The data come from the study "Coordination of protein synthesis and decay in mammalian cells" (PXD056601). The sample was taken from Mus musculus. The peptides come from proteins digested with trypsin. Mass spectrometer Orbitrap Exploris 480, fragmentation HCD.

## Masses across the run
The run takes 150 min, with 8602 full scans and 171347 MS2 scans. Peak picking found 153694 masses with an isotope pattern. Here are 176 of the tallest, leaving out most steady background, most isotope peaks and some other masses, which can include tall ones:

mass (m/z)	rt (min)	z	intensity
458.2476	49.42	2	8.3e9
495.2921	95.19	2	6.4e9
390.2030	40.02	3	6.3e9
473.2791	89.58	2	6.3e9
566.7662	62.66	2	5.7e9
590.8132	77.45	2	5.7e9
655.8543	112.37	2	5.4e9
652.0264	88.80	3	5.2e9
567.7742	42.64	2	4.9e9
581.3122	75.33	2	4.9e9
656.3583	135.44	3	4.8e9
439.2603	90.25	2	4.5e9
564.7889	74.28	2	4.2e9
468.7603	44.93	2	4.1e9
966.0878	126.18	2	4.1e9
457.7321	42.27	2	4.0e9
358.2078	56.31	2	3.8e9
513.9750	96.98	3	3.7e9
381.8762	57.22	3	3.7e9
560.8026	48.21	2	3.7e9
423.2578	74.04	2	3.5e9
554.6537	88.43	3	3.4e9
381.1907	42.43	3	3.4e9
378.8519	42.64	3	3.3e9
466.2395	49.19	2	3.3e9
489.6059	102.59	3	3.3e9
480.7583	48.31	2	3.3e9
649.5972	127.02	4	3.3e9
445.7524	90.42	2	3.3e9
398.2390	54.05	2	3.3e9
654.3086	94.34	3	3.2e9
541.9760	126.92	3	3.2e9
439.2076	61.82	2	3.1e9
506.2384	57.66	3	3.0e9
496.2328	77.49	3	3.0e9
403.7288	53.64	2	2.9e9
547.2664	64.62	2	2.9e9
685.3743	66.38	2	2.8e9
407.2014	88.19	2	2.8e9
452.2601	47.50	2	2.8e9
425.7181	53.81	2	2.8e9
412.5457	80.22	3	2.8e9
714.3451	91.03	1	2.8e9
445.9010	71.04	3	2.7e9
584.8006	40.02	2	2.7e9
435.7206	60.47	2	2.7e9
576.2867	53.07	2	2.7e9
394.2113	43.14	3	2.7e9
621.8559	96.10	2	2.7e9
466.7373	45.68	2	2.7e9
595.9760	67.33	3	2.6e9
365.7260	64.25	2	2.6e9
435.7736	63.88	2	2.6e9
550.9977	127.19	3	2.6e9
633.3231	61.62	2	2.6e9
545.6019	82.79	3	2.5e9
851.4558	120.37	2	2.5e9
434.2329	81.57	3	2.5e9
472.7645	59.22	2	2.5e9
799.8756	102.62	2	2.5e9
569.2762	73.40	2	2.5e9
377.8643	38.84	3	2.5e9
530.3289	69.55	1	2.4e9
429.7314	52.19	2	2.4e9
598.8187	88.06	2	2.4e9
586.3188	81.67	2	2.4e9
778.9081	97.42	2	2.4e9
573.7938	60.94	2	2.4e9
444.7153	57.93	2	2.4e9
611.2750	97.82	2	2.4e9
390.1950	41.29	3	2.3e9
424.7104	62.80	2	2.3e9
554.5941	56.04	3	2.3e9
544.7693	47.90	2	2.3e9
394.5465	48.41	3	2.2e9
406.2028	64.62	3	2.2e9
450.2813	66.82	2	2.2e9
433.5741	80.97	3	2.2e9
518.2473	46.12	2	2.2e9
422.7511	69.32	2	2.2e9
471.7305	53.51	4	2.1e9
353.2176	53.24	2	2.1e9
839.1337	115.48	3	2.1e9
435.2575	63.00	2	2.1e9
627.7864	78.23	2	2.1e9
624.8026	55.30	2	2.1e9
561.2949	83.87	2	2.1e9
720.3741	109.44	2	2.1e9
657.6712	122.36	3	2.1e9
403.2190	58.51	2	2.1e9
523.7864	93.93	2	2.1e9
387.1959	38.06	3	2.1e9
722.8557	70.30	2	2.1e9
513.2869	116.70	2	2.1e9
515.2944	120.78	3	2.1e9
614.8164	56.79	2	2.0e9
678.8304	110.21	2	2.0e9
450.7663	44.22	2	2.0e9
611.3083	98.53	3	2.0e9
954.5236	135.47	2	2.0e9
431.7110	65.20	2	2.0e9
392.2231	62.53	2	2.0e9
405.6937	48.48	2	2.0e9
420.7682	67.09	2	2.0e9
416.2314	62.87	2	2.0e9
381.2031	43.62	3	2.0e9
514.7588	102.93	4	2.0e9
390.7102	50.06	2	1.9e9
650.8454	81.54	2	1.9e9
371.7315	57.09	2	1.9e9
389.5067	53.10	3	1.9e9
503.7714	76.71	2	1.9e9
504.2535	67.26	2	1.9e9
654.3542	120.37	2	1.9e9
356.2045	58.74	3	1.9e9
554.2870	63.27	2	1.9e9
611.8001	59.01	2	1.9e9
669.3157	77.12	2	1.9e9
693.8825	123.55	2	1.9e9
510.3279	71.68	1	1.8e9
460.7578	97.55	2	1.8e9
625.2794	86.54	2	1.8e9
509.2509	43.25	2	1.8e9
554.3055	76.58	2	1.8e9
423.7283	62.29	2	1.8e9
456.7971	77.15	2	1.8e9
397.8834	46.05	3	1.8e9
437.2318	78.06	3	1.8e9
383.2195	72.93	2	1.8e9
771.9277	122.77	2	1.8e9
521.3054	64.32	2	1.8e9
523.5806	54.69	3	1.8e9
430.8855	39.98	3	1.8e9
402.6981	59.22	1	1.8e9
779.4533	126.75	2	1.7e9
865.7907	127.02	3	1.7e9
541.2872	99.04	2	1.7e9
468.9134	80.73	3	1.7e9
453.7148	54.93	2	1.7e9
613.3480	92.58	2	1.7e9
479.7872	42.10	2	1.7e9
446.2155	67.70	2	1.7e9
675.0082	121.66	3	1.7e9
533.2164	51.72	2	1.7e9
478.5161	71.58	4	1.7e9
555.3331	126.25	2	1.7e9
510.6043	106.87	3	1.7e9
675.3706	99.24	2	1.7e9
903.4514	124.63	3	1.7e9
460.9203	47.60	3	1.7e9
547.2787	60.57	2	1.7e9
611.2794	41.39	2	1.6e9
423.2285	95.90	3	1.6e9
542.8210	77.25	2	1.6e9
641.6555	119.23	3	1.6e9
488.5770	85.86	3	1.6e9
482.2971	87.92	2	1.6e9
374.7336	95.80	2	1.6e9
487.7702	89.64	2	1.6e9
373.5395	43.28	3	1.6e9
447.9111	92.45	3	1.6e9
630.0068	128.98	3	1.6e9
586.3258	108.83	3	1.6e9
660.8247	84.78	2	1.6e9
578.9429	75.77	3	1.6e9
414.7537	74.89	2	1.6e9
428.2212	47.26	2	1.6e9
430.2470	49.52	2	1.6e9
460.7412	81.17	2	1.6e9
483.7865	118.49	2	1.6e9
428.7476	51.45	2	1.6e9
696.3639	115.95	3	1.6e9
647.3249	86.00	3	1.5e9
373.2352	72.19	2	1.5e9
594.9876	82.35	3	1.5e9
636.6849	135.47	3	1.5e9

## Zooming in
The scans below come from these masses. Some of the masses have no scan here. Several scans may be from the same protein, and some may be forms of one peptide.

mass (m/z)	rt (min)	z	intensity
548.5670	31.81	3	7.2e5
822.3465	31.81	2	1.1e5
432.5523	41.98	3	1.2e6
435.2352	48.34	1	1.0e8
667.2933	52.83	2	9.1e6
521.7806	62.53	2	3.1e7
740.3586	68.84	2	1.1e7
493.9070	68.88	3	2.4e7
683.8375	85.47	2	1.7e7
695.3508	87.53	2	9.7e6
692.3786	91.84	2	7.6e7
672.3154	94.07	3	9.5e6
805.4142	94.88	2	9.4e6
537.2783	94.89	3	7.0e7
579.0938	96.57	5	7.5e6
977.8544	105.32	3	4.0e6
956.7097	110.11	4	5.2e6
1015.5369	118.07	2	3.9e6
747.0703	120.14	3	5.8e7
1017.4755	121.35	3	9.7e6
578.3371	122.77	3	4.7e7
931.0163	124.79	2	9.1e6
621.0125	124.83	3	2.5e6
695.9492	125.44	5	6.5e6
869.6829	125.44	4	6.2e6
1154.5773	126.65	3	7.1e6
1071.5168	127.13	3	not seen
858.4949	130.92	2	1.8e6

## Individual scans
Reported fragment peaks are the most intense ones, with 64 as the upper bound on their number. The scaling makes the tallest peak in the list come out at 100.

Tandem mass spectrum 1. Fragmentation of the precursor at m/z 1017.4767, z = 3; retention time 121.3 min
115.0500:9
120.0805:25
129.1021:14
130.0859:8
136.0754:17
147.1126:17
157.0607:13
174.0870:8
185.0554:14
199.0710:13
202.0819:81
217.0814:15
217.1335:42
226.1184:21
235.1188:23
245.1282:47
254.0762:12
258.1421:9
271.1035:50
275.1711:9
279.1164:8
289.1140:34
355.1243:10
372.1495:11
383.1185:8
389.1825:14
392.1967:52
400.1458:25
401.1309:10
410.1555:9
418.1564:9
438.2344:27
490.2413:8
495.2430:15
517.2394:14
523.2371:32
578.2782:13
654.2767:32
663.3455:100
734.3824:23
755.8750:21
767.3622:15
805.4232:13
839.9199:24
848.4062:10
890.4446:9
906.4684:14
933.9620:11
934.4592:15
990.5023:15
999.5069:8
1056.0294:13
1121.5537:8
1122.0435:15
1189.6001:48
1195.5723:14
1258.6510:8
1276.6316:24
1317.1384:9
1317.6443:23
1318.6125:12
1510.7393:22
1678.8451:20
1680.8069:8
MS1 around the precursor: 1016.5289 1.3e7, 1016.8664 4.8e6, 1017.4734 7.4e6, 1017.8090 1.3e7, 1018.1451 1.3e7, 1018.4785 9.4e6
Identified fragments:
* 147.11 = y1
* 275.17 = y2
* 438.23 = y3
* 663.35 = y5
* 734.38 = y6
* 805.42 = y7
* 906.47 = y8
* 1189.60 = y10
* 1276.63 = y11
* 1510.74 = y13
* 755.88 = y13²⁺
* 1678.85 = y15
* 839.92 = y15²⁺
* 890.44 = y16²⁺
* 933.96 = y17²⁺
* 990.50 = y18²⁺
* 1056.03 = y19²⁺
* 1317.14 = y23²⁺
* 202.08 = b2
* 289.11 = b3
* 418.16 = b4
* 129.10 = y1-H2O
* 130.09 = y1-NH3
* 258.14 = y2-NH3
* 185.06 = b2-NH3
* 271.10 = b3-H2O
* 400.15 = b4-H2O
* 401.13 = b4-NH3
* 174.09 = a2
* 199.07 = SE-H2O internal
* 217.08 = SE internal
* 217.13 = PF-CO internal
* 226.12 = PQ internal
* 235.12 = PH internal
* 245.13 = PF internal
* 279.12 = FM internal
* 389.18 = PQY internal
* 392.20 = PFF internal
* 410.16 = FMM internal
* 490.24 = PAPHS internal
* 517.24 = PQYQ internal
* 523.24 = PFFM internal
* 654.28 = PFFMM internal
* 767.36 = PFFMMI internal
* 120.08 = immonium F
* 136.08 = immonium Y
* 934.46 = y17²⁺ iso1
* 1317.64 = y23²⁺ iso1
Likeliest peptide: SNSEPFFMMISTPAPHSPWTAAPQYQK
Confidence in the match: 99%
From: N-acetylglucosamine-6-sulfatase (Gns, Q8BFR4)

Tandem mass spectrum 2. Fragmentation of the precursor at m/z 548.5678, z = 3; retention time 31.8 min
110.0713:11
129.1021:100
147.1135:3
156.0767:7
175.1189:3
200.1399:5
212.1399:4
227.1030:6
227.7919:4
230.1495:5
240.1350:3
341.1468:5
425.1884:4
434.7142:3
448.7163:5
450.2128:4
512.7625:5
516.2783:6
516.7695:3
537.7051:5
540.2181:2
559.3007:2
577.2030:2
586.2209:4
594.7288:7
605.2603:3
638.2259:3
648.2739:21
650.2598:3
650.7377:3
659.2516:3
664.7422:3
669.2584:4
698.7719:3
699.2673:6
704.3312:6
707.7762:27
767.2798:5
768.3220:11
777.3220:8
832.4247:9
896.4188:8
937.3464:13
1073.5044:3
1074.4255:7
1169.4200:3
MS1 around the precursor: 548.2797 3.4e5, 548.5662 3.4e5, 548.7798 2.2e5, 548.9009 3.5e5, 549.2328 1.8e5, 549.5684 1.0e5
Identified fragments:
* 175.12 = y1
* 648.27 = y5
* 777.32 = y6
* 937.35 = y7
* 537.71 = y8²⁺
* 594.73 = y9²⁺
* 659.25 = y10²⁺
* 707.78 = y11²⁺
* 230.15 = b2
* 586.22 = y9-NH3²⁺
* 650.74 = y10-NH3²⁺
* 698.77 = y11-H2O²⁺
* 699.27 = y11-NH3²⁺
* 212.14 = b2-H2O
* 425.19 = b7-H2O²⁺
* 341.15 = PEN internal
* 767.28 = PENHC(+57.02)E internal
* 110.07 = immonium H
Likeliest peptide: TKPENHC(+57.02)EPC(+57.02)SER
Confidence in the match: 99%
From: Isoform VEGF-1 of Vascular endothelial growth factor A, long form (Vegfa, Q00731-2)
Likely co-fragmented peptide: AKKVEDMM(+15.99)K, 2+, precursor 548.28. Ions: y1 147.11, b2 200.14, y4 540.22, y5 669.26, y6 768.32, y7 896.42

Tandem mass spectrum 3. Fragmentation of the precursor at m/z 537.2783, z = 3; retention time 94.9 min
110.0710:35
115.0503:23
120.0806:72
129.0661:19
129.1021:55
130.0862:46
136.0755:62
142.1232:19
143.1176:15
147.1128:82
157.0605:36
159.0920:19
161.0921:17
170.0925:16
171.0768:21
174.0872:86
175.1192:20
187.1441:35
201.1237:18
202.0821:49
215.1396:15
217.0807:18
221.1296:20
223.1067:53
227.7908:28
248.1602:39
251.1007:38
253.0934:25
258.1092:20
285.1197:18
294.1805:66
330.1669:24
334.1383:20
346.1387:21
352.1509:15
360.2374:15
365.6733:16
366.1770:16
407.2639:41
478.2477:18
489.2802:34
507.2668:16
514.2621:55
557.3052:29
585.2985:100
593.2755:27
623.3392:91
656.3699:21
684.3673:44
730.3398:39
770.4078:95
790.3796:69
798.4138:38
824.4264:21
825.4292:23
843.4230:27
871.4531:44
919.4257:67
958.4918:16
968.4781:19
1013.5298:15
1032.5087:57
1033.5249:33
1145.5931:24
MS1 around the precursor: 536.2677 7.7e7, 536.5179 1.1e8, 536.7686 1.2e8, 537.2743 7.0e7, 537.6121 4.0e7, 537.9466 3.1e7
Identified fragments:
* 175.12 = y1
* 360.24 = y3
* 489.28 = y4
* 790.38 = y6
* 919.43 = y7
* 1032.51 = y8
* 1145.59 = y9
* 215.14 = b2
* 187.14 = a2
* 136.08 = immonium Y
* 159.09 = immonium W
Likeliest peptide: ITSYLLEWDEGKR
Confidence in the match: 99%
From: Fibronectin type III domain-containing protein 3B (Fndc3b, Q6NWW9)
Likely co-fragmented peptide: ERVEAVNMAEGIIHDTETK, 4+, precursor 536.27. Ions: y1 147.11, y2 248.16, y4 478.25, b4 514.26, b5 585.30, y5 593.28, b6 684.37, y6 730.34, b7 798.41, y7 843.42, y9 1013.53

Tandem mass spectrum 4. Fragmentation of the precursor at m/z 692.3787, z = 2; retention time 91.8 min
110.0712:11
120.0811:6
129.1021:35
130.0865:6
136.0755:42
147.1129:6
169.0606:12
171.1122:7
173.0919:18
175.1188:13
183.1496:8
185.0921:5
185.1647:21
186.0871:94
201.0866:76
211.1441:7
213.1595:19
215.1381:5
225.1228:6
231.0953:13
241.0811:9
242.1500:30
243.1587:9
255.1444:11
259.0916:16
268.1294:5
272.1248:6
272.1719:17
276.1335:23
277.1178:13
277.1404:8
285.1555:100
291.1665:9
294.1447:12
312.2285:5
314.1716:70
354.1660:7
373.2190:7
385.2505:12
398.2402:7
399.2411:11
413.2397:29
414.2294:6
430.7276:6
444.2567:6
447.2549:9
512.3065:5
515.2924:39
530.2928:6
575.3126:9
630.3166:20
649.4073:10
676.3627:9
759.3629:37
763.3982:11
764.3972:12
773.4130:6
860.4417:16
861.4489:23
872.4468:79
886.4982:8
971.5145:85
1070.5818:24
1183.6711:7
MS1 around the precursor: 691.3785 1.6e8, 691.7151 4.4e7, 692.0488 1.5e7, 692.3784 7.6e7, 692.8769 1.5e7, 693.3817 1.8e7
Identified fragments:
* 175.12 = y1
* 272.17 = y2
* 373.22 = y3
* 444.26 = y4
* 515.29 = y5
* 630.32 = y6
* 759.36 = y7
* 872.45 = y8
* 971.51 = y9
* 1070.58 = y10
* 1183.67 = y11
* 201.09 = b2
* 314.17 = b3
* 413.24 = b4
* 512.31 = b5
* 255.14 = y2-NH3
* 173.09 = a2
* 185.16 = LV-CO internal
* 213.16 = LV internal
* 312.23 = LVV internal
Likeliest peptide: AELVVIEDAATPR
Confidence in the match: 99%
From: Paralemmin-1 (Palm, Q9Z0P4)
Likely co-fragmented peptide: EELSSLKPILTPSTGAGVGSK, 3+, precursor 691.05. Ions: y1 147.11, b2 259.09, y3 291.17, y5 447.25, y7 575.31, y8 676.36, y9 763.40, y10 860.44

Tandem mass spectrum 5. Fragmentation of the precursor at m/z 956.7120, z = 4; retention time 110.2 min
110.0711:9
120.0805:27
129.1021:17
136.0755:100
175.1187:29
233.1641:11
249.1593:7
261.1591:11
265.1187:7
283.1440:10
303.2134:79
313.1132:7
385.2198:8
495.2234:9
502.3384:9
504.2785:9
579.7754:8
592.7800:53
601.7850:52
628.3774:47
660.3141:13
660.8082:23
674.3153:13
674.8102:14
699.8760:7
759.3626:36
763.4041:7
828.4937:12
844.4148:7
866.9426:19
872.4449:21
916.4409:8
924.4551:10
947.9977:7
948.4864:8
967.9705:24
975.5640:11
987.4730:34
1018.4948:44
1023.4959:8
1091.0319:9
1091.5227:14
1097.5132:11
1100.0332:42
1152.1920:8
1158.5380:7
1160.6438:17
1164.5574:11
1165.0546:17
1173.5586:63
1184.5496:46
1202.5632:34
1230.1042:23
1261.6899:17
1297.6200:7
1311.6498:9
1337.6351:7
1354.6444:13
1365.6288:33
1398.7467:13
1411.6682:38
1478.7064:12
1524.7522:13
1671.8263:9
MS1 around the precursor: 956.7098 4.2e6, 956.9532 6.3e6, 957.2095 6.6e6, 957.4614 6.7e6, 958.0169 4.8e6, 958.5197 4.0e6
Identified fragments:
* 175.12 = y1
* 303.21 = y2
* 628.38 = y5
* 828.49 = y7
* 975.56 = y8
* 1160.64 = y10
* 1261.69 = y11
* 1398.75 = y12
* 699.88 = y12²⁺
* 866.94 = y15²⁺
* 924.46 = y16²⁺
* 967.97 = y17²⁺
* 1018.49 = y18²⁺
* 1100.03 = y19²⁺
* 1173.56 = y20²⁺
* 1230.10 = y21²⁺
* 385.22 = b3
* 759.36 = b7
* 872.44 = b8
* 987.47 = b9
* 1202.56 = b11
* 601.79 = b11²⁺
* 1365.63 = b12
* 1478.71 = b13
* 1091.52 = y19-NH3²⁺
* 1164.56 = y20-H2O²⁺
* 1165.05 = y20-NH3²⁺
* 1184.55 = b11-H2O
* 592.78 = b11-H2O²⁺
* 674.32 = b12-H2O²⁺
* 674.81 = b12-NH3²⁺
* 1337.64 = a12
* 233.16 = IF-CO internal
* 261.16 = IF internal
* 265.12 = TY internal
* 110.07 = immonium H
* 120.08 = immonium F
* 136.08 = immonium Y
Likeliest peptide: RLDSTGELDNTYIFYTSDNGYHTGQFSLPIDKR
Confidence in the match: 99%
From: N-acetylglucosamine-6-sulfatase (Gns, Q8BFR4)
Likely co-fragmented peptide: KLFIGGLSFETTDESLR, 2+, precursor 957.01. Ions: b4 502.34, y4 504.28, y9 1097.51, y11 1297.62, y12 1354.64, y13 1411.67, y14 1524.75, y15 1671.83

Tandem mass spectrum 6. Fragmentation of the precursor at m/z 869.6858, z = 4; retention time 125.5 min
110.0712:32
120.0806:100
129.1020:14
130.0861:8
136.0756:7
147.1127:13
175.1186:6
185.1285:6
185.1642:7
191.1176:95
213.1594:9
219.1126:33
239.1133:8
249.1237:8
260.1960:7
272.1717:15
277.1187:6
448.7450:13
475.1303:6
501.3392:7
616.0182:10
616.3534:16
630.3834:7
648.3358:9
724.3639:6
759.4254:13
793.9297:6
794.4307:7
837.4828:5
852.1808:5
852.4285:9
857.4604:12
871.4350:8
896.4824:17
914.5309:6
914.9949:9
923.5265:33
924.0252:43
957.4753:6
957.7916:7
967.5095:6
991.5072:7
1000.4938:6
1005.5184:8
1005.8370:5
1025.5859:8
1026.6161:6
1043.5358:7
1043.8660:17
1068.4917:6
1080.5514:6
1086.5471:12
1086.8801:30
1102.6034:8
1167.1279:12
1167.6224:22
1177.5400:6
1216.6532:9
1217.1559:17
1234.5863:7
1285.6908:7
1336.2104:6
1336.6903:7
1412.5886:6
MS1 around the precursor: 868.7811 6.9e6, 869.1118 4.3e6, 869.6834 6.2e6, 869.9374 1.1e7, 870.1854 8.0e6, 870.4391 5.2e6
Identified fragments:
* 147.11 = y1
* 260.20 = y2
* 501.34 = y4
* 630.38 = y5
* 759.43 = y6
* 896.48 = y7
* 448.75 = y7²⁺
* 923.53 = y15²⁺
* 616.02 = y15³⁺
* 1102.60 = y19²⁺
* 1167.13 = y20²⁺
* 1216.65 = y21²⁺
* 1043.54 = y27³⁺
* 1086.55 = y28³⁺
* 219.11 = b2
* 1177.54 = b21²⁺
* 129.10 = y1-H2O
* 130.09 = y1-NH3
* 191.12 = a2
* 239.11 = TH internal
* 249.12 = FE-CO internal
* 277.12 = FE internal
* 475.13 = EDDD internal
* 110.07 = immonium H
* 120.08 = immonium F
* 616.35 = y15³⁺ iso1
* 924.03 = y15²⁺ iso1
* 1043.87 = y27³⁺ iso1
* 1086.88 = y28³⁺ iso1
* 1167.62 = y20²⁺ iso1
* 1217.16 = y21²⁺ iso1
Likeliest peptide: AFEDDDITHVEGSVDPIRDIEIIHEELQLK
Confidence in the match: 90%
From: Obg-like ATPase 1 (Ola1, Q9CZ30)

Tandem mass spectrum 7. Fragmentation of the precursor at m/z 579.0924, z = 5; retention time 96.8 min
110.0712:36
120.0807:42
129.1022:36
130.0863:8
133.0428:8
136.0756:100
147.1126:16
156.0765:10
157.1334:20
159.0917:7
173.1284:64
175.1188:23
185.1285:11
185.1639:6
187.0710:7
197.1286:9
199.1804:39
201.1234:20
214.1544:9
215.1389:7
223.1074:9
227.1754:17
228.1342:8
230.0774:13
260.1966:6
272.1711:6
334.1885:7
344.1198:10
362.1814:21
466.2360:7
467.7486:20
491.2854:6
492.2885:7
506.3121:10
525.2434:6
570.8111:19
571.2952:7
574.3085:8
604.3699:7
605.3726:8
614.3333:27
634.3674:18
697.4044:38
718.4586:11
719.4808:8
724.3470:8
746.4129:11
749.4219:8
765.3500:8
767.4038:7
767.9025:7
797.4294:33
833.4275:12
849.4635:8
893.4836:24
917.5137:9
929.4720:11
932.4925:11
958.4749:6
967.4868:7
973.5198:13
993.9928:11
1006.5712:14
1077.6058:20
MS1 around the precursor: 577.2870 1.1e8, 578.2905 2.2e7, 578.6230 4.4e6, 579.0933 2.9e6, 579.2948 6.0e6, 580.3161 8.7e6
Identified fragments:
* 175.12 = y1
* 574.31 = y4
* 958.47 = y8
* 614.33 = y10²⁺
* 849.46 = y14²⁺
* 929.47 = y15²⁺
* 993.99 = y16²⁺
* 227.18 = b2
* 967.49 = b16²⁺
* 199.18 = a2
* 110.07 = immonium H
* 133.04 = immonium C(cam)
* 136.08 = immonium Y
Likeliest peptide: IIYSGEELEC(+57.02)NLKDLRPATDYHVR
Confidence in the match: 90%
From: Fibronectin type III domain-containing protein 3B (Fndc3b, Q6NWW9)
Likely co-fragmented peptide: SINDNIAIFTDVQKR, 3+, precursor 578.64. Ions: b2 201.12, y6 746.41, y7 893.48, y8 1006.57, y9 1077.61

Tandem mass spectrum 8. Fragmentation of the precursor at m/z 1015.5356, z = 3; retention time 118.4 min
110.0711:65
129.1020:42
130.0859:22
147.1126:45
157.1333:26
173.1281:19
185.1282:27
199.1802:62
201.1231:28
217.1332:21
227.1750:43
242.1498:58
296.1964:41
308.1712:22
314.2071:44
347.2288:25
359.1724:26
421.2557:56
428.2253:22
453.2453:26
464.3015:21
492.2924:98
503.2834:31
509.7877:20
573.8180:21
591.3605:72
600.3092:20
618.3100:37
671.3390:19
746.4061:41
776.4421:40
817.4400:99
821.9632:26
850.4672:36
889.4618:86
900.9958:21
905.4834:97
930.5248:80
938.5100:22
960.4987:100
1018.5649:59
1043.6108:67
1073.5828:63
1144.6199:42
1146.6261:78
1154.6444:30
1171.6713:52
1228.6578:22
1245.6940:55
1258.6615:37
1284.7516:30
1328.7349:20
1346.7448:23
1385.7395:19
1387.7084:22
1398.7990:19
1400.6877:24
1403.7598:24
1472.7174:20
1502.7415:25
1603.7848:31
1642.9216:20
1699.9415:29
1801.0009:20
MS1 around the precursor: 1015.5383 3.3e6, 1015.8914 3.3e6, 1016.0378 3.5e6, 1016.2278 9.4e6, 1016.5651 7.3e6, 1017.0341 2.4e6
Identified fragments: nothing assigned
Likeliest peptide: no peptide assigned
Part of the spectrum fits: LISLTDENALAGNEELTVK, 2+, precursor 1015.53. Ions: y1 147.11, b2 227.18, b3 314.21, y3 347.23, y8 889.46, y9 960.50, y10 1073.58, y11 1144.62, y12 1258.66, y13 1387.71, y14 1502.74, y15 1603.78

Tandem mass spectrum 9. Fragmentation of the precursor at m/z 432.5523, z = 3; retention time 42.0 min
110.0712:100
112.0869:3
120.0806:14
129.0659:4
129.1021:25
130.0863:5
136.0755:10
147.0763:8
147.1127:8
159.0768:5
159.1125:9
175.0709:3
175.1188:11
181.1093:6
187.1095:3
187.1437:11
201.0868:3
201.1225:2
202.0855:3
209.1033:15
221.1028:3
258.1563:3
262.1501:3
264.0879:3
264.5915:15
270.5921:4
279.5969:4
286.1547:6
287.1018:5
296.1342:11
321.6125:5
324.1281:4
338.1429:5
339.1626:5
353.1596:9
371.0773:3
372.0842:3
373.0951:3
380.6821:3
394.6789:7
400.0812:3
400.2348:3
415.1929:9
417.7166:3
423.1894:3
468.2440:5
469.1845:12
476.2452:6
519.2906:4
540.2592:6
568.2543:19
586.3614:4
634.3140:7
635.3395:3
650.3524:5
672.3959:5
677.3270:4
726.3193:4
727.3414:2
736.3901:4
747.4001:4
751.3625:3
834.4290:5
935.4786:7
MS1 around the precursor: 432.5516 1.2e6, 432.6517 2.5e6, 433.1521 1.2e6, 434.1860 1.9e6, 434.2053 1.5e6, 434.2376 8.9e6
Identified fragments:
* 175.12 = y1
* 262.15 = y2
* 519.29 = y4
* 634.31 = y5
* 747.40 = y6
* 834.43 = y7
* 417.72 = y7²⁺
* 935.48 = y8
* 468.24 = y8²⁺
* 175.07 = b2
* 147.08 = a2
* 112.09 = immonium R-NH3
Likeliest peptide: SSSVTSIDKESR
Confidence in the match: 90%
From: Syntaxin-binding protein 5 (Stxbp5, Q8K400)

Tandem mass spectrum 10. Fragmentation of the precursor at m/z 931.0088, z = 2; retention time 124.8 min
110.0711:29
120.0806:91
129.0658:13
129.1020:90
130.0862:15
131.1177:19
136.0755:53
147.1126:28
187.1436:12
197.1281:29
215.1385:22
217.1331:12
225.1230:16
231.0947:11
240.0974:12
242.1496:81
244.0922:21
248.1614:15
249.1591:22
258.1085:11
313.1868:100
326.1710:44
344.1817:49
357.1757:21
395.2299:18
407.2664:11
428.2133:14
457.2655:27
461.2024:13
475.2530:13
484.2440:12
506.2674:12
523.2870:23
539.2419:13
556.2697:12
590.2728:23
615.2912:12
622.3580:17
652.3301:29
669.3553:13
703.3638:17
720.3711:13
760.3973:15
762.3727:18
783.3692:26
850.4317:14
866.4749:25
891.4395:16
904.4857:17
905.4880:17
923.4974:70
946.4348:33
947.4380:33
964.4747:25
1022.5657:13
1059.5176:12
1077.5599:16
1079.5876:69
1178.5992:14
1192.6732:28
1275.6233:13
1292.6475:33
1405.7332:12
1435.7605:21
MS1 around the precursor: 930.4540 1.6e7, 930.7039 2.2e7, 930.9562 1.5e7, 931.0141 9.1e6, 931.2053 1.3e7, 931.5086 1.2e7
Identified fragments:
* 147.11 = y1
* 407.27 = y3
* 622.36 = y5
* 866.47 = y7
* 923.50 = y8
* 1022.57 = y9
* 1079.59 = y10
* 1192.67 = y11
* 1435.76 = y13
* 242.15 = b2
* 313.19 = b3
* 669.36 = b6
* 129.10 = y1-H2O
* 130.09 = y1-NH3
* 905.49 = y8-H2O
* 225.12 = b2-NH3
* 523.29 = b5-NH3
* 652.33 = b6-NH3
* 244.09 = NE internal
* 357.18 = INE internal
* 428.21 = AINE internal
* 720.37 = PFSQFI internal
* 120.08 = immonium F
Likeliest peptide: IQAINEIGVGPFSQFIK
Confidence in the match: 99%
From: Fibronectin type III domain-containing protein 3B (Fndc3b, Q6NWW9)
Likely co-fragmented peptide: YLKPSGNMFPTIGDVHLAPFTDEQLYMEQFTK, 4+, precursor 930.20. Ions: y2 248.16, y3 395.23, b7 760.40, y6 783.37, b8 891.44, y7 946.43, y8 1059.52

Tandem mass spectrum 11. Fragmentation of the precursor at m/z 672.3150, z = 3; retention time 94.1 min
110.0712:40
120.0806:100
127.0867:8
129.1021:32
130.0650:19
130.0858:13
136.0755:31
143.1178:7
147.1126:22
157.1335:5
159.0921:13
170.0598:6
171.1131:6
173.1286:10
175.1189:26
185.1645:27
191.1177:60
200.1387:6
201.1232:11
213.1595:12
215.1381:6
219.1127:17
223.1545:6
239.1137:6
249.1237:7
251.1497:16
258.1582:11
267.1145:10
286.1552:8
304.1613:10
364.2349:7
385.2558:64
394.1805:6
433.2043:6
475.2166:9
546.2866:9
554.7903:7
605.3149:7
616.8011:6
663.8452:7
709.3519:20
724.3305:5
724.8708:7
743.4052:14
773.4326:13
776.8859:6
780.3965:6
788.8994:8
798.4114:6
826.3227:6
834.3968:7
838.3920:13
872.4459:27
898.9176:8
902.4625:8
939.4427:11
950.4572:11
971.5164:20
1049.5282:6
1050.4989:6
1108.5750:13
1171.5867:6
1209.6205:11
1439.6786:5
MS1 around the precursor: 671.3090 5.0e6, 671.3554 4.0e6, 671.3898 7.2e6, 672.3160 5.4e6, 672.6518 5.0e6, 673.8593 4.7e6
Identified fragments:
* 175.12 = y1
* 385.26 = y3
* 743.41 = y7
* 872.45 = y8
* 971.52 = y9
* 1108.58 = y10
* 554.79 = y10²⁺
* 1209.62 = y11
* 605.31 = y11²⁺
* 776.89 = y14²⁺
* 834.40 = y15²⁺
* 898.92 = y16²⁺
* 219.11 = b2
* 191.12 = a2
* 215.14 = IT internal
* 239.11 = TH internal
* 110.07 = immonium H
* 120.08 = immonium F
Likeliest peptide: AFEDDDITHVEGSVDPIR
Confidence in the match: 99%
From: Obg-like ATPase 1 (Ola1, Q9CZ30)

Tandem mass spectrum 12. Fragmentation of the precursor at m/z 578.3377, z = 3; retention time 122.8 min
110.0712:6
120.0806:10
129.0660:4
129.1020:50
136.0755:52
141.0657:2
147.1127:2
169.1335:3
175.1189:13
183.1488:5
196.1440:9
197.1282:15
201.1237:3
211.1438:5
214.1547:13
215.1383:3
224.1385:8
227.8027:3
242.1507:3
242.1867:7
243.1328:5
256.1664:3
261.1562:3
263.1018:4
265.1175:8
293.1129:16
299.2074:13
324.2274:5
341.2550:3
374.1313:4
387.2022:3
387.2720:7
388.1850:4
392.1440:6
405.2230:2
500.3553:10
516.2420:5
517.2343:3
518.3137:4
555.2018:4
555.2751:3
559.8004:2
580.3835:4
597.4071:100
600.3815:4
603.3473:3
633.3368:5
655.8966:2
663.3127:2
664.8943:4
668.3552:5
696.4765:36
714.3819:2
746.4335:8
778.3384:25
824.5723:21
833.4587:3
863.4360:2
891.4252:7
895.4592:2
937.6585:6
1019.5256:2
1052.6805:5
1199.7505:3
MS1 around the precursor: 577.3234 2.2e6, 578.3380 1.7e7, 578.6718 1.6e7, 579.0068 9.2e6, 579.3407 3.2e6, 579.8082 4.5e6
Identified fragments:
* 175.12 = y1
* 387.27 = y3
* 500.36 = y4
* 597.41 = y5
* 299.21 = y5²⁺
* 696.48 = y6
* 824.57 = y7
* 937.66 = y8
* 1052.68 = y9
* 1199.75 = y10
* 600.38 = y10²⁺
* 664.89 = y11²⁺
* 746.43 = y12²⁺
* 242.15 = b2
* 580.38 = y5-NH3
* 655.90 = y11-H2O²⁺
* 224.14 = b2-H2O
* 387.20 = b3-H2O
* 388.19 = b3-NH3
* 516.24 = b4-H2O
* 517.23 = b4-NH3
* 663.31 = b5-H2O
* 778.34 = b6-H2O
* 891.43 = b7-H2O
* 1019.53 = b8-H2O
* 559.80 = b9-H2O²⁺
* 214.15 = a2
* 169.13 = VP-CO internal
* 183.15 = PL-CO internal
* 197.13 = VP internal
* 211.14 = PL internal
* 242.19 = IK internal
* 263.10 = FD internal
* 265.12 = YE-CO internal
* 293.11 = YE internal
* 324.23 = PLL internal
* 341.26 = IKV internal
* 374.13 = EFD-H2O internal
* 392.14 = EFD internal
* 120.08 = immonium F
* 136.08 = immonium Y
Likeliest peptide: QLYEFDIKVPLLVR
Confidence in the match: 99%
From: N-acetylglucosamine-6-sulfatase (Gns, Q8BFR4)

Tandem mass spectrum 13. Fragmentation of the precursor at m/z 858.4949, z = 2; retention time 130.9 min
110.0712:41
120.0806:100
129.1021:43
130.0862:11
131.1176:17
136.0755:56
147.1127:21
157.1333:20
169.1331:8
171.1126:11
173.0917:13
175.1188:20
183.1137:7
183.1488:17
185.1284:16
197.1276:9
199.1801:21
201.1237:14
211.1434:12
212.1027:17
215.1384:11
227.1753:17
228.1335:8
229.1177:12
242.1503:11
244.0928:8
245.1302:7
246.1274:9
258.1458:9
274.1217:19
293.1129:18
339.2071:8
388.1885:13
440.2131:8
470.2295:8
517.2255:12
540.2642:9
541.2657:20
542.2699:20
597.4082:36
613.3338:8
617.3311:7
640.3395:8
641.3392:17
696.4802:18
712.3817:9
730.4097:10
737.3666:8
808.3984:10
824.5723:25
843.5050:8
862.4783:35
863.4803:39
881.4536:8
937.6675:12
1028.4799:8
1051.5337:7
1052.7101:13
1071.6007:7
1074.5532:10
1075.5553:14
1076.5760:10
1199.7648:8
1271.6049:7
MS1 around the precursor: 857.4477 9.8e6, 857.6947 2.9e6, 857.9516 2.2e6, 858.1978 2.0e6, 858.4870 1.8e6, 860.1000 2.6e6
Against scan 12, the neutral mass is about 17.02 Da lighter. Recurring here: that scan's y1, y5, y6, y7, y8 and y10.
Identified fragments:
* 175.12 = y1
* 597.41 = y5
* 696.48 = y6
* 824.57 = y7
* 937.67 = y8
* 1199.76 = y10
* 388.19 = b3
* 517.23 = b4
* 197.13 = a2
* 120.08 = immonium F
* 136.08 = immonium Y
Likeliest peptide: (-17.03)-QLYEFDIKVPLLVR
Confidence in the match: 90%
From: N-acetylglucosamine-6-sulfatase (Gns, Q8BFR4)

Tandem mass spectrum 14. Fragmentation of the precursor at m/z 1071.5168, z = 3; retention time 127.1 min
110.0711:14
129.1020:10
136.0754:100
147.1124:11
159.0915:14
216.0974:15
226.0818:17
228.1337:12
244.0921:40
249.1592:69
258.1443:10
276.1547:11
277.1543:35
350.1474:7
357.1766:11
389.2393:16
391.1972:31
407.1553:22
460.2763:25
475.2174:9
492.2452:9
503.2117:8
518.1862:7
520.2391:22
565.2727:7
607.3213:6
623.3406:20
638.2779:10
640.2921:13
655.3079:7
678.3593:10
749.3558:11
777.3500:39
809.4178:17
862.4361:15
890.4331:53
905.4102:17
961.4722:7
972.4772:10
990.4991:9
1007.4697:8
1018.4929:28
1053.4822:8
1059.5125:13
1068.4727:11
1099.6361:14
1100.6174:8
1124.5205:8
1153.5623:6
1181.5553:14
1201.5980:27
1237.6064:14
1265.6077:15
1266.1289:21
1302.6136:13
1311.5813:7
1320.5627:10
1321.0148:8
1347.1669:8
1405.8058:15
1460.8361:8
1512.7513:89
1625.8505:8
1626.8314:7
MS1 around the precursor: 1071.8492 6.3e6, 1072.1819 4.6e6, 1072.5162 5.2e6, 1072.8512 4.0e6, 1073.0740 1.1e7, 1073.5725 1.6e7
Identified fragments:
* 147.11 = y1
* 276.15 = y2
* 389.24 = y3
* 460.28 = y4
* 623.34 = y5
* 809.42 = y6
* 972.48 = y7
* 1059.51 = y8
* 1302.61 = y10
* 1512.75 = y12
* 1201.60 = y21²⁺
* 277.15 = b2
* 391.20 = b3
* 520.24 = b4
* 129.10 = y1-H2O
* 258.14 = y2-H2O
* 503.21 = b4-NH3
* 249.16 = a2
* 492.25 = a4
* 216.10 = NE-CO internal
* 226.08 = NE-H2O internal
* 228.13 = LN internal
* 244.09 = NE internal
* 350.15 = YW internal
* 357.18 = LNE internal
* 407.16 = NEY internal
* 110.07 = immonium H
* 136.08 = immonium Y
* 159.09 = immonium W
Likeliest peptide: YLNEYGAPDAGGLEHIPLGWSYWYALEK
Confidence in the match: 99%
From: N-acetylglucosamine-6-sulfatase (Gns, Q8BFR4)

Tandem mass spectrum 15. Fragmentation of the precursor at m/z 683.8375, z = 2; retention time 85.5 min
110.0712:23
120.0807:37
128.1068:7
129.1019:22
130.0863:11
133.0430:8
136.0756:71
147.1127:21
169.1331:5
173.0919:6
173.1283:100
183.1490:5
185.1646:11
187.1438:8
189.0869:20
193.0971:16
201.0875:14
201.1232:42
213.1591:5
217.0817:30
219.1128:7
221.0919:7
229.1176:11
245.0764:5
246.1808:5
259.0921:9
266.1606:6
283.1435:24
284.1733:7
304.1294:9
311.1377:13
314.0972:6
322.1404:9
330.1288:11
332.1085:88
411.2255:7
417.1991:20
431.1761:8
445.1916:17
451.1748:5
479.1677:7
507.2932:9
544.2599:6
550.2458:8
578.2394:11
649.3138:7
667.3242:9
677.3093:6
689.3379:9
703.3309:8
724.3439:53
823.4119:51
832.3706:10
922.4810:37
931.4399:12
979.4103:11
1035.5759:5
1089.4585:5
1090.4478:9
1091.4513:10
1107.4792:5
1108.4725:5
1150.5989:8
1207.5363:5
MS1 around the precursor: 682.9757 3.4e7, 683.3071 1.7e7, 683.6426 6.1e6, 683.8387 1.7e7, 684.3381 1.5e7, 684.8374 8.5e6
Identified fragments:
* 147.11 = y1
* 411.23 = y3
* 703.33 = y5
* 832.37 = y6
* 931.44 = y7
* 221.09 = b2
* 322.14 = b3
* 129.10 = y1-H2O
* 130.09 = y1-NH3
* 304.13 = b3-H2O
* 193.10 = a2
* 136.08 = immonium Y
Likeliest peptide: GYTLVEYETYK isolated at M+1
Confidence in the match: 85%
Not ruled out: anything else (15%)
From: RNA-binding protein 8A (Rbm8a, Q9CWZ3)

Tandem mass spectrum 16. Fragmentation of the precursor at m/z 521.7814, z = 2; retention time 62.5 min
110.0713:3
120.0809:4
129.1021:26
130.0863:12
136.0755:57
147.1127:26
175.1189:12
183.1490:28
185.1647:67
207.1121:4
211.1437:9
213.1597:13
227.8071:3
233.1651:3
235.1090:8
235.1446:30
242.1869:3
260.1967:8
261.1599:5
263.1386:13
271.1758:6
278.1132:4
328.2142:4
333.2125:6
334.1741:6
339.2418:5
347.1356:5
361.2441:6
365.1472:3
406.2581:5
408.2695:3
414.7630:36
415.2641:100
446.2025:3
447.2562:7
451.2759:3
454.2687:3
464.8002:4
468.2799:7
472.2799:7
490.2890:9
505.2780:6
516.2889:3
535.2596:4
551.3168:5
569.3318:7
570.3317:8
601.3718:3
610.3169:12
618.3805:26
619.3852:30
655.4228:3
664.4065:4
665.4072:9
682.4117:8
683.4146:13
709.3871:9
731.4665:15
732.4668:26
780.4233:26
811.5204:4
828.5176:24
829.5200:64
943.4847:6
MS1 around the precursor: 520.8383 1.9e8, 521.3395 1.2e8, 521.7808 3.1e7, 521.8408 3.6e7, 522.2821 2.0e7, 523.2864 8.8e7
Identified fragments:
* 147.11 = y1
* 333.21 = y3
* 447.26 = y4
* 610.32 = y5
* 709.39 = y6
* 780.42 = y7
* 943.48 = y8
* 263.14 = b2
* 334.17 = b3
* 129.10 = y1-H2O
* 130.09 = y1-NH3
* 235.14 = a2
* 347.14 = YNS-H2O internal
* 365.15 = YNS internal
* 136.08 = immonium Y
Likeliest peptide: VYAVYNSVK
Confidence in the match: 99%
From: Fibronectin type III domain-containing protein 3B (Fndc3b, Q6NWW9)

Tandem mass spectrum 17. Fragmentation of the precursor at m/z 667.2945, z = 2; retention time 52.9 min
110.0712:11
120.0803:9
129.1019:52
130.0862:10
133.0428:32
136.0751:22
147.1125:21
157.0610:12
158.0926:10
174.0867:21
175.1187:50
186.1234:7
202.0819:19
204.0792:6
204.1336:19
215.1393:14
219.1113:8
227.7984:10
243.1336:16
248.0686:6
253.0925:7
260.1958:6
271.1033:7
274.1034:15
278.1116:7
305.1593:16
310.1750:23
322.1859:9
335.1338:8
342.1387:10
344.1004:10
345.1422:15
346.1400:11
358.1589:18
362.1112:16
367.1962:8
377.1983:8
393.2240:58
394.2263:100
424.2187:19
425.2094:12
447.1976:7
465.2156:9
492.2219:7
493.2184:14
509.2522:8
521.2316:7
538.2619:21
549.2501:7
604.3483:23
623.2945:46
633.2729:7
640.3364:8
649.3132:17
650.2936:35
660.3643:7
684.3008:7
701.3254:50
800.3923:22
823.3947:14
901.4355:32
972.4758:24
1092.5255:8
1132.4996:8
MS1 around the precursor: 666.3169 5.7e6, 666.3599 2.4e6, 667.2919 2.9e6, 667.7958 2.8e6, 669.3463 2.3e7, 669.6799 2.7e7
Identified fragments:
* 147.11 = y1
* 204.13 = y2
* 367.20 = y3
* 424.22 = y4
* 538.26 = y5
* 701.33 = y6
* 800.39 = y7
* 901.44 = y8
* 972.48 = y9
* 1132.50 = y10
* 202.08 = b2
* 362.11 = b3
* 633.27 = b6
* 129.10 = y1-H2O
* 130.09 = y1-NH3
* 186.12 = y2-H2O
* 521.23 = y5-NH3
* 684.30 = y6-NH3
* 344.10 = b3-H2O
* 174.09 = a2
* 278.11 = GYG internal
* 335.13 = YNG internal
* 133.04 = immonium C(cam)
* 136.08 = immonium Y
Likeliest peptide: NSC(+57.02)ATVYNGYGK
Confidence in the match: 99%
From: Fibronectin type III domain-containing protein 3B (Fndc3b, Q6NWW9)

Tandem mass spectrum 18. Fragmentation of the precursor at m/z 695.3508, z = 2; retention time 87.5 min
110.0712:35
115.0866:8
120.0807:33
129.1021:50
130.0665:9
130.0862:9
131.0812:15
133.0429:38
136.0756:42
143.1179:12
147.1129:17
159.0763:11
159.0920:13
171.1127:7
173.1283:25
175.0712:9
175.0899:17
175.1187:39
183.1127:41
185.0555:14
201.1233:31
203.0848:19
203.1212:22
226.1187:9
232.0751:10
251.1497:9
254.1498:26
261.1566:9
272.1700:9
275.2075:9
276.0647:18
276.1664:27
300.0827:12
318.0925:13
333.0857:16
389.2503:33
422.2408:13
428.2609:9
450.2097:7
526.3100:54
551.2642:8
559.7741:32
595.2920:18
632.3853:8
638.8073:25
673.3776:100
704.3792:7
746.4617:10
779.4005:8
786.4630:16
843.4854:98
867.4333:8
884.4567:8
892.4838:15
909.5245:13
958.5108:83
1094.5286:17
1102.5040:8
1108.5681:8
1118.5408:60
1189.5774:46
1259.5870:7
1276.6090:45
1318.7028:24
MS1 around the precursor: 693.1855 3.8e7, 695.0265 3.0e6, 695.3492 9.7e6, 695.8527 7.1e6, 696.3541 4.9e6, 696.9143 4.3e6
Identified fragments:
* 175.12 = y1
* 276.17 = y2
* 389.25 = y3
* 526.31 = y4
* 673.38 = y5
* 786.46 = y6
* 843.49 = y7
* 422.24 = y7²⁺
* 958.51 = y8
* 1118.54 = y9
* 559.77 = y9²⁺
* 1189.58 = y10
* 595.29 = y10²⁺
* 1276.61 = y11
* 638.81 = y11²⁺
* 201.12 = b2
* 551.26 = y9-NH3²⁺
* 1259.59 = y11-NH3
* 183.11 = b2-H2O
* 254.15 = b3-H2O
* 173.13 = a2
* 131.08 = SA-CO internal
* 143.12 = GI-CO internal
* 159.08 = SA internal
* 171.11 = GI internal
* 232.08 = AC(+57.02) internal
* 251.15 = HL internal
* 276.06 = C(+57.02)D internal
* 333.09 = C(+57.02)DG internal
* 110.07 = immonium H
* 120.08 = immonium F
* 133.04 = immonium C(cam)
Likeliest peptide: ISAC(+57.02)DGIFHLTR
Confidence in the match: 99%
From: Obg-like ATPase 1 (Ola1, Q9CZ30)

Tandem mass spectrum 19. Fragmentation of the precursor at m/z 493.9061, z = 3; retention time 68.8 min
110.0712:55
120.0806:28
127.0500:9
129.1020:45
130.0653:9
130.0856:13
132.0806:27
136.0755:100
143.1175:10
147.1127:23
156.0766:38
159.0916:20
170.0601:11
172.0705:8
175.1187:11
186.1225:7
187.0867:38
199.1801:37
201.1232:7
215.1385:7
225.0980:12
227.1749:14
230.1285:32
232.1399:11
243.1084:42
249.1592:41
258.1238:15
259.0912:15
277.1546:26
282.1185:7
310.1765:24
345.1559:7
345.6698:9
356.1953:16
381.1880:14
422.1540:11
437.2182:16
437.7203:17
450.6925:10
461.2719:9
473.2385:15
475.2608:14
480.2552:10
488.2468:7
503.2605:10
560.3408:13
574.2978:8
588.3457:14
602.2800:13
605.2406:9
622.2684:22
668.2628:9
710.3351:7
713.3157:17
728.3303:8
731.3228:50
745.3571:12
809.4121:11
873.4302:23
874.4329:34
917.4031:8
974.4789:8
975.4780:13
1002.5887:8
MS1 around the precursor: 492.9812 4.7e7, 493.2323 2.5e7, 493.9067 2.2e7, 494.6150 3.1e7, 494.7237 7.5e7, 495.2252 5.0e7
Identified fragments:
* 156.08 = y1
* 243.11 = y2
* 356.20 = y3
* 503.26 = y4
* 574.30 = y5
* 745.36 = y7
* 622.27 = b7
* 225.10 = y2-H2O
* 728.33 = y7-NH3
* 605.24 = b7-NH3
* 110.07 = immonium H
* 120.08 = immonium F
Likeliest peptide: GAHNGQGLGNAFLSH
Confidence in the match: 99%
From: Obg-like ATPase 1 (Ola1, Q9CZ30)

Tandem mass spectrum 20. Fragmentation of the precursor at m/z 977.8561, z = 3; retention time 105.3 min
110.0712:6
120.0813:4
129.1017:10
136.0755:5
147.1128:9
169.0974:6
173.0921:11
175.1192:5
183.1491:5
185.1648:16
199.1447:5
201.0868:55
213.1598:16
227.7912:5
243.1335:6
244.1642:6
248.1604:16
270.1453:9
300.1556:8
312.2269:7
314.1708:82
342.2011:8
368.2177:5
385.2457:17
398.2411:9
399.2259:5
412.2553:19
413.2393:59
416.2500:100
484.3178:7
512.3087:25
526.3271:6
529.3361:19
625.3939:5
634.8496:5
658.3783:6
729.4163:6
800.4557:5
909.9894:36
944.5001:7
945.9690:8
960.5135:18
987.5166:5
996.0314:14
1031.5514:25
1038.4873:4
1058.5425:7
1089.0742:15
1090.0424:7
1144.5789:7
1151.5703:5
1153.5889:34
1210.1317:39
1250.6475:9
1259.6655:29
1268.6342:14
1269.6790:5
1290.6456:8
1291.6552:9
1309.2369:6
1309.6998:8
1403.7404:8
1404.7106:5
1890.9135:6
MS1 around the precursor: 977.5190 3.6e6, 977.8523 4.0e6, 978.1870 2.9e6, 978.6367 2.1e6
Identified fragments:
* 147.11 = y1
* 248.16 = y2
* 416.25 = y4
* 529.34 = y5
* 658.38 = y6
* 729.42 = y7
* 800.46 = y8
* 944.50 = y10
* 1058.54 = y11
* 634.85 = y13²⁺
* 909.99 = y18²⁺
* 960.51 = y19²⁺
* 996.03 = y20²⁺
* 1031.55 = y21²⁺
* 1089.07 = y22²⁺
* 1153.59 = y23²⁺
* 1210.13 = y24²⁺
* 1259.67 = y25²⁺
* 201.09 = b2
* 314.17 = b3
* 413.24 = b4
* 512.31 = b5
* 625.39 = b6
* 129.10 = y1-H2O
* 398.24 = y4-H2O
* 399.23 = y4-NH3
* 987.52 = y20-NH3²⁺
* 1144.58 = y23-H2O²⁺
* 1250.65 = y25-H2O²⁺
* 173.09 = a2
* 385.25 = a4
* 169.10 = PA internal
* 185.16 = LV-CO internal
* 199.14 = VV internal
* 213.16 = LV internal
* 243.13 = EL internal
* 270.15 = ATP internal
* 312.23 = LVV internal
* 342.20 = ELV internal
Likeliest peptide: AELVVIEDAATPREPAPLNGSAAELPATK isolated at M+1
Confidence in the match: 99%
From: Paralemmin-1 (Palm, Q9Z0P4)

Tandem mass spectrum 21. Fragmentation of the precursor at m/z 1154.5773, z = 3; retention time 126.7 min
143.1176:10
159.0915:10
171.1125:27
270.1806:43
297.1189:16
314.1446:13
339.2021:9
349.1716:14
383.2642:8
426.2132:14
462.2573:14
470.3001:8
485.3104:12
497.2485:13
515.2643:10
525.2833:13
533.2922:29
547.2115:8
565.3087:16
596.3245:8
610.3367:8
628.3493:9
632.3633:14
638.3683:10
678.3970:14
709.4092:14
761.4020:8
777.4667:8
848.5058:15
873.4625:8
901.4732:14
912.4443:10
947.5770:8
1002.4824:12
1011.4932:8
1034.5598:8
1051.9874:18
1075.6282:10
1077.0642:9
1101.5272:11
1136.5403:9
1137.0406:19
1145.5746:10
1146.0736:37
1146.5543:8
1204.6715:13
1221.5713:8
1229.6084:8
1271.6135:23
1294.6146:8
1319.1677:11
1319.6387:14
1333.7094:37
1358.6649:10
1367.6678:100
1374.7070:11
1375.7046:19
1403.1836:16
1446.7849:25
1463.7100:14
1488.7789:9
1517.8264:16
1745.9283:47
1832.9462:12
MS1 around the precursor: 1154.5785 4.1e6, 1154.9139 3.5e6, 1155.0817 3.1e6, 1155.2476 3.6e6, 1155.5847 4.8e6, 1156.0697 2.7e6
Identified fragments:
* 349.17 = y3
* 462.26 = y4
* 533.29 = y5
* 632.36 = y6
* 761.40 = y7
* 1011.49 = y9
* 1271.61 = y11
* 1367.67 = y26²⁺
* 1403.18 = y27²⁺
* 171.11 = b2
* 270.18 = b3
* 383.26 = b4
* 470.30 = b5
* 497.25 = y9-H2O²⁺
* 1358.66 = y26-H2O²⁺
* 638.37 = b6-H2O
* 709.41 = b7-H2O
* 143.12 = a2
* 159.09 = immonium W
Likeliest peptide: AVVLSWAPPVGLSC(+57.02)GPHGGLSFPYSYEVALSDK isolated at M+1
Confidence in the match: 90%
From: Fibronectin type III domain-containing protein 3B (Fndc3b, Q6NWW9)

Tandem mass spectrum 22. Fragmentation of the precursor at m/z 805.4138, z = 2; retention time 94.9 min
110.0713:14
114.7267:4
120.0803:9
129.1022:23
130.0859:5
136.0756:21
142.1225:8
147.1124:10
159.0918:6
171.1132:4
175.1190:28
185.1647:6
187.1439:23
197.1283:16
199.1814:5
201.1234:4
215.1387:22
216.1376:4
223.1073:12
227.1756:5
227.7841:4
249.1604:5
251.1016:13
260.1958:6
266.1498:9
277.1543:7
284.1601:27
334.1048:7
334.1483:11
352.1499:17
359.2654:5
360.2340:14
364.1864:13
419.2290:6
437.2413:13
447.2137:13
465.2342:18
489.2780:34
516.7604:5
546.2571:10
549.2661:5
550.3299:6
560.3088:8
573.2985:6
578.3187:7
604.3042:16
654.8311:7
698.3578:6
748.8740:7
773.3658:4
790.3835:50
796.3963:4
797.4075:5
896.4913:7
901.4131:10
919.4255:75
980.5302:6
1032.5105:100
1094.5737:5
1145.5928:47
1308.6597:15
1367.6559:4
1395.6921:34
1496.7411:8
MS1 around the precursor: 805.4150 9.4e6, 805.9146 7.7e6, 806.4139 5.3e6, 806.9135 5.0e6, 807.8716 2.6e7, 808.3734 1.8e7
Same neutral mass as scan 3, at another charge and at about the same time. Shared peaks include that scan's b2, y1, y3, y4, y6, y7, y8 and y9.
Identified fragments:
* 175.12 = y1
* 360.23 = y3
* 489.28 = y4
* 604.30 = y5
* 790.38 = y6
* 919.43 = y7
* 1032.51 = y8
* 516.76 = y8²⁺
* 1145.59 = y9
* 573.30 = y9²⁺
* 1308.66 = y10
* 654.83 = y10²⁺
* 1395.69 = y11
* 1496.74 = y12
* 748.87 = y12²⁺
* 215.14 = b2
* 465.23 = b4
* 578.32 = b5
* 901.41 = y7-H2O
* 197.13 = b2-H2O
* 284.16 = b3-H2O
* 560.31 = b5-H2O
* 187.14 = a2
* 437.24 = a4
* 199.18 = LL-CO internal
* 223.11 = SY-CO internal
* 227.18 = LL internal
* 249.16 = YL-CO internal
* 251.10 = SY internal
* 277.15 = YL internal
* 352.15 = TSY internal
* 364.19 = SYL internal
* 136.08 = immonium Y
* 159.09 = immonium W
Likeliest peptide: ITSYLLEWDEGKR
Confidence in the match: 99%
From: Fibronectin type III domain-containing protein 3B (Fndc3b, Q6NWW9)

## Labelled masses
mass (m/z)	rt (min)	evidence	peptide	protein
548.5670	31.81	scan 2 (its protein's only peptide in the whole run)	TKPENHC(+57.02)EPC(+57.02)SER	Vegfa (rests on one peptide)
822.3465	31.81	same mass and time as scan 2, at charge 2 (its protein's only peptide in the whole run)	TKPENHC(+57.02)EPC(+57.02)SER	Vegfa (rests on one peptide)
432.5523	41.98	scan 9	SSSVTSIDKESR	Stxbp5
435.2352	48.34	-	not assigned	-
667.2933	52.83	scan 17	NSC(+57.02)ATVYNGYGK	Fndc3b
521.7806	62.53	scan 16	VYAVYNSVK	Fndc3b
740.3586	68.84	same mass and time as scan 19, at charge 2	GAHNGQGLGNAFLSH	Ola1
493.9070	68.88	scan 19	GAHNGQGLGNAFLSH	Ola1
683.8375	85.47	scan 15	GYTLVEYETYK isolated at M+1	Rbm8a
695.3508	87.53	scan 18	ISAC(+57.02)DGIFHLTR	Ola1
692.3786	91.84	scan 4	AELVVIEDAATPR	Palm
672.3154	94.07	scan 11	AFEDDDITHVEGSVDPIR	Ola1
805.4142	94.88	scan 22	ITSYLLEWDEGKR	Fndc3b
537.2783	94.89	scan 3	ITSYLLEWDEGKR	Fndc3b
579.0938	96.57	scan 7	IIYSGEELEC(+57.02)NLKDLRPATDYHVR	Fndc3b
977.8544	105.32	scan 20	AELVVIEDAATPREPAPLNGSAAELPATK isolated at M+1	Palm
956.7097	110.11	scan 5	RLDSTGELDNTYIFYTSDNGYHTGQFSLPIDKR	Gns
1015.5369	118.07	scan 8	not assigned	-
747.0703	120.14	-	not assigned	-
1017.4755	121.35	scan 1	SNSEPFFMMISTPAPHSPWTAAPQYQK	Gns
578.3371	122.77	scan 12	QLYEFDIKVPLLVR	Gns
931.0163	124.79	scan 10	IQAINEIGVGPFSQFIK	Fndc3b
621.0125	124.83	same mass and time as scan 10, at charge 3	IQAINEIGVGPFSQFIK	Fndc3b
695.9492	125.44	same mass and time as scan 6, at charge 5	AFEDDDITHVEGSVDPIRDIEIIHEELQLK	Ola1
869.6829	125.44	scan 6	AFEDDDITHVEGSVDPIRDIEIIHEELQLK	Ola1
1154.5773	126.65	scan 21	AVVLSWAPPVGLSC(+57.02)GPHGGLSFPYSYEVALSDK isolated at M+1	Fndc3b
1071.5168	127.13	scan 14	YLNEYGAPDAGGLEHIPLGWSYWYALEK	Gns
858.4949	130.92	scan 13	(-17.03)-QLYEFDIKVPLLVR	Gns

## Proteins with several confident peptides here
- Scans 1, 5, 12, 13 and 14: 4 peptides of N-acetylglucosamine-6-sulfatase (Gns, Q8BFR4). These scans cover residues 142-169, 212-238 and 301-347 of its 544 residues.
- Scans 3, 7, 10, 16, 17, 21 and 22: 6 peptides of Fibronectin type III domain-containing protein 3B (Fndc3b, Q6NWW9). These scans cover residues 216-227, 294-326, 334-366, 412-424 and 938-954 of its 1207 residues.
- Scans 4 and 20: 2 peptides of Paralemmin-1 (Palm, Q9Z0P4). These scans cover residues 325-353 of its 383 residues.
- Scans 6, 11, 18 and 19: 4 peptides of Obg-like ATPase 1 (Ola1, Q9CZ30). These scans cover residues 99-155 of its 396 residues.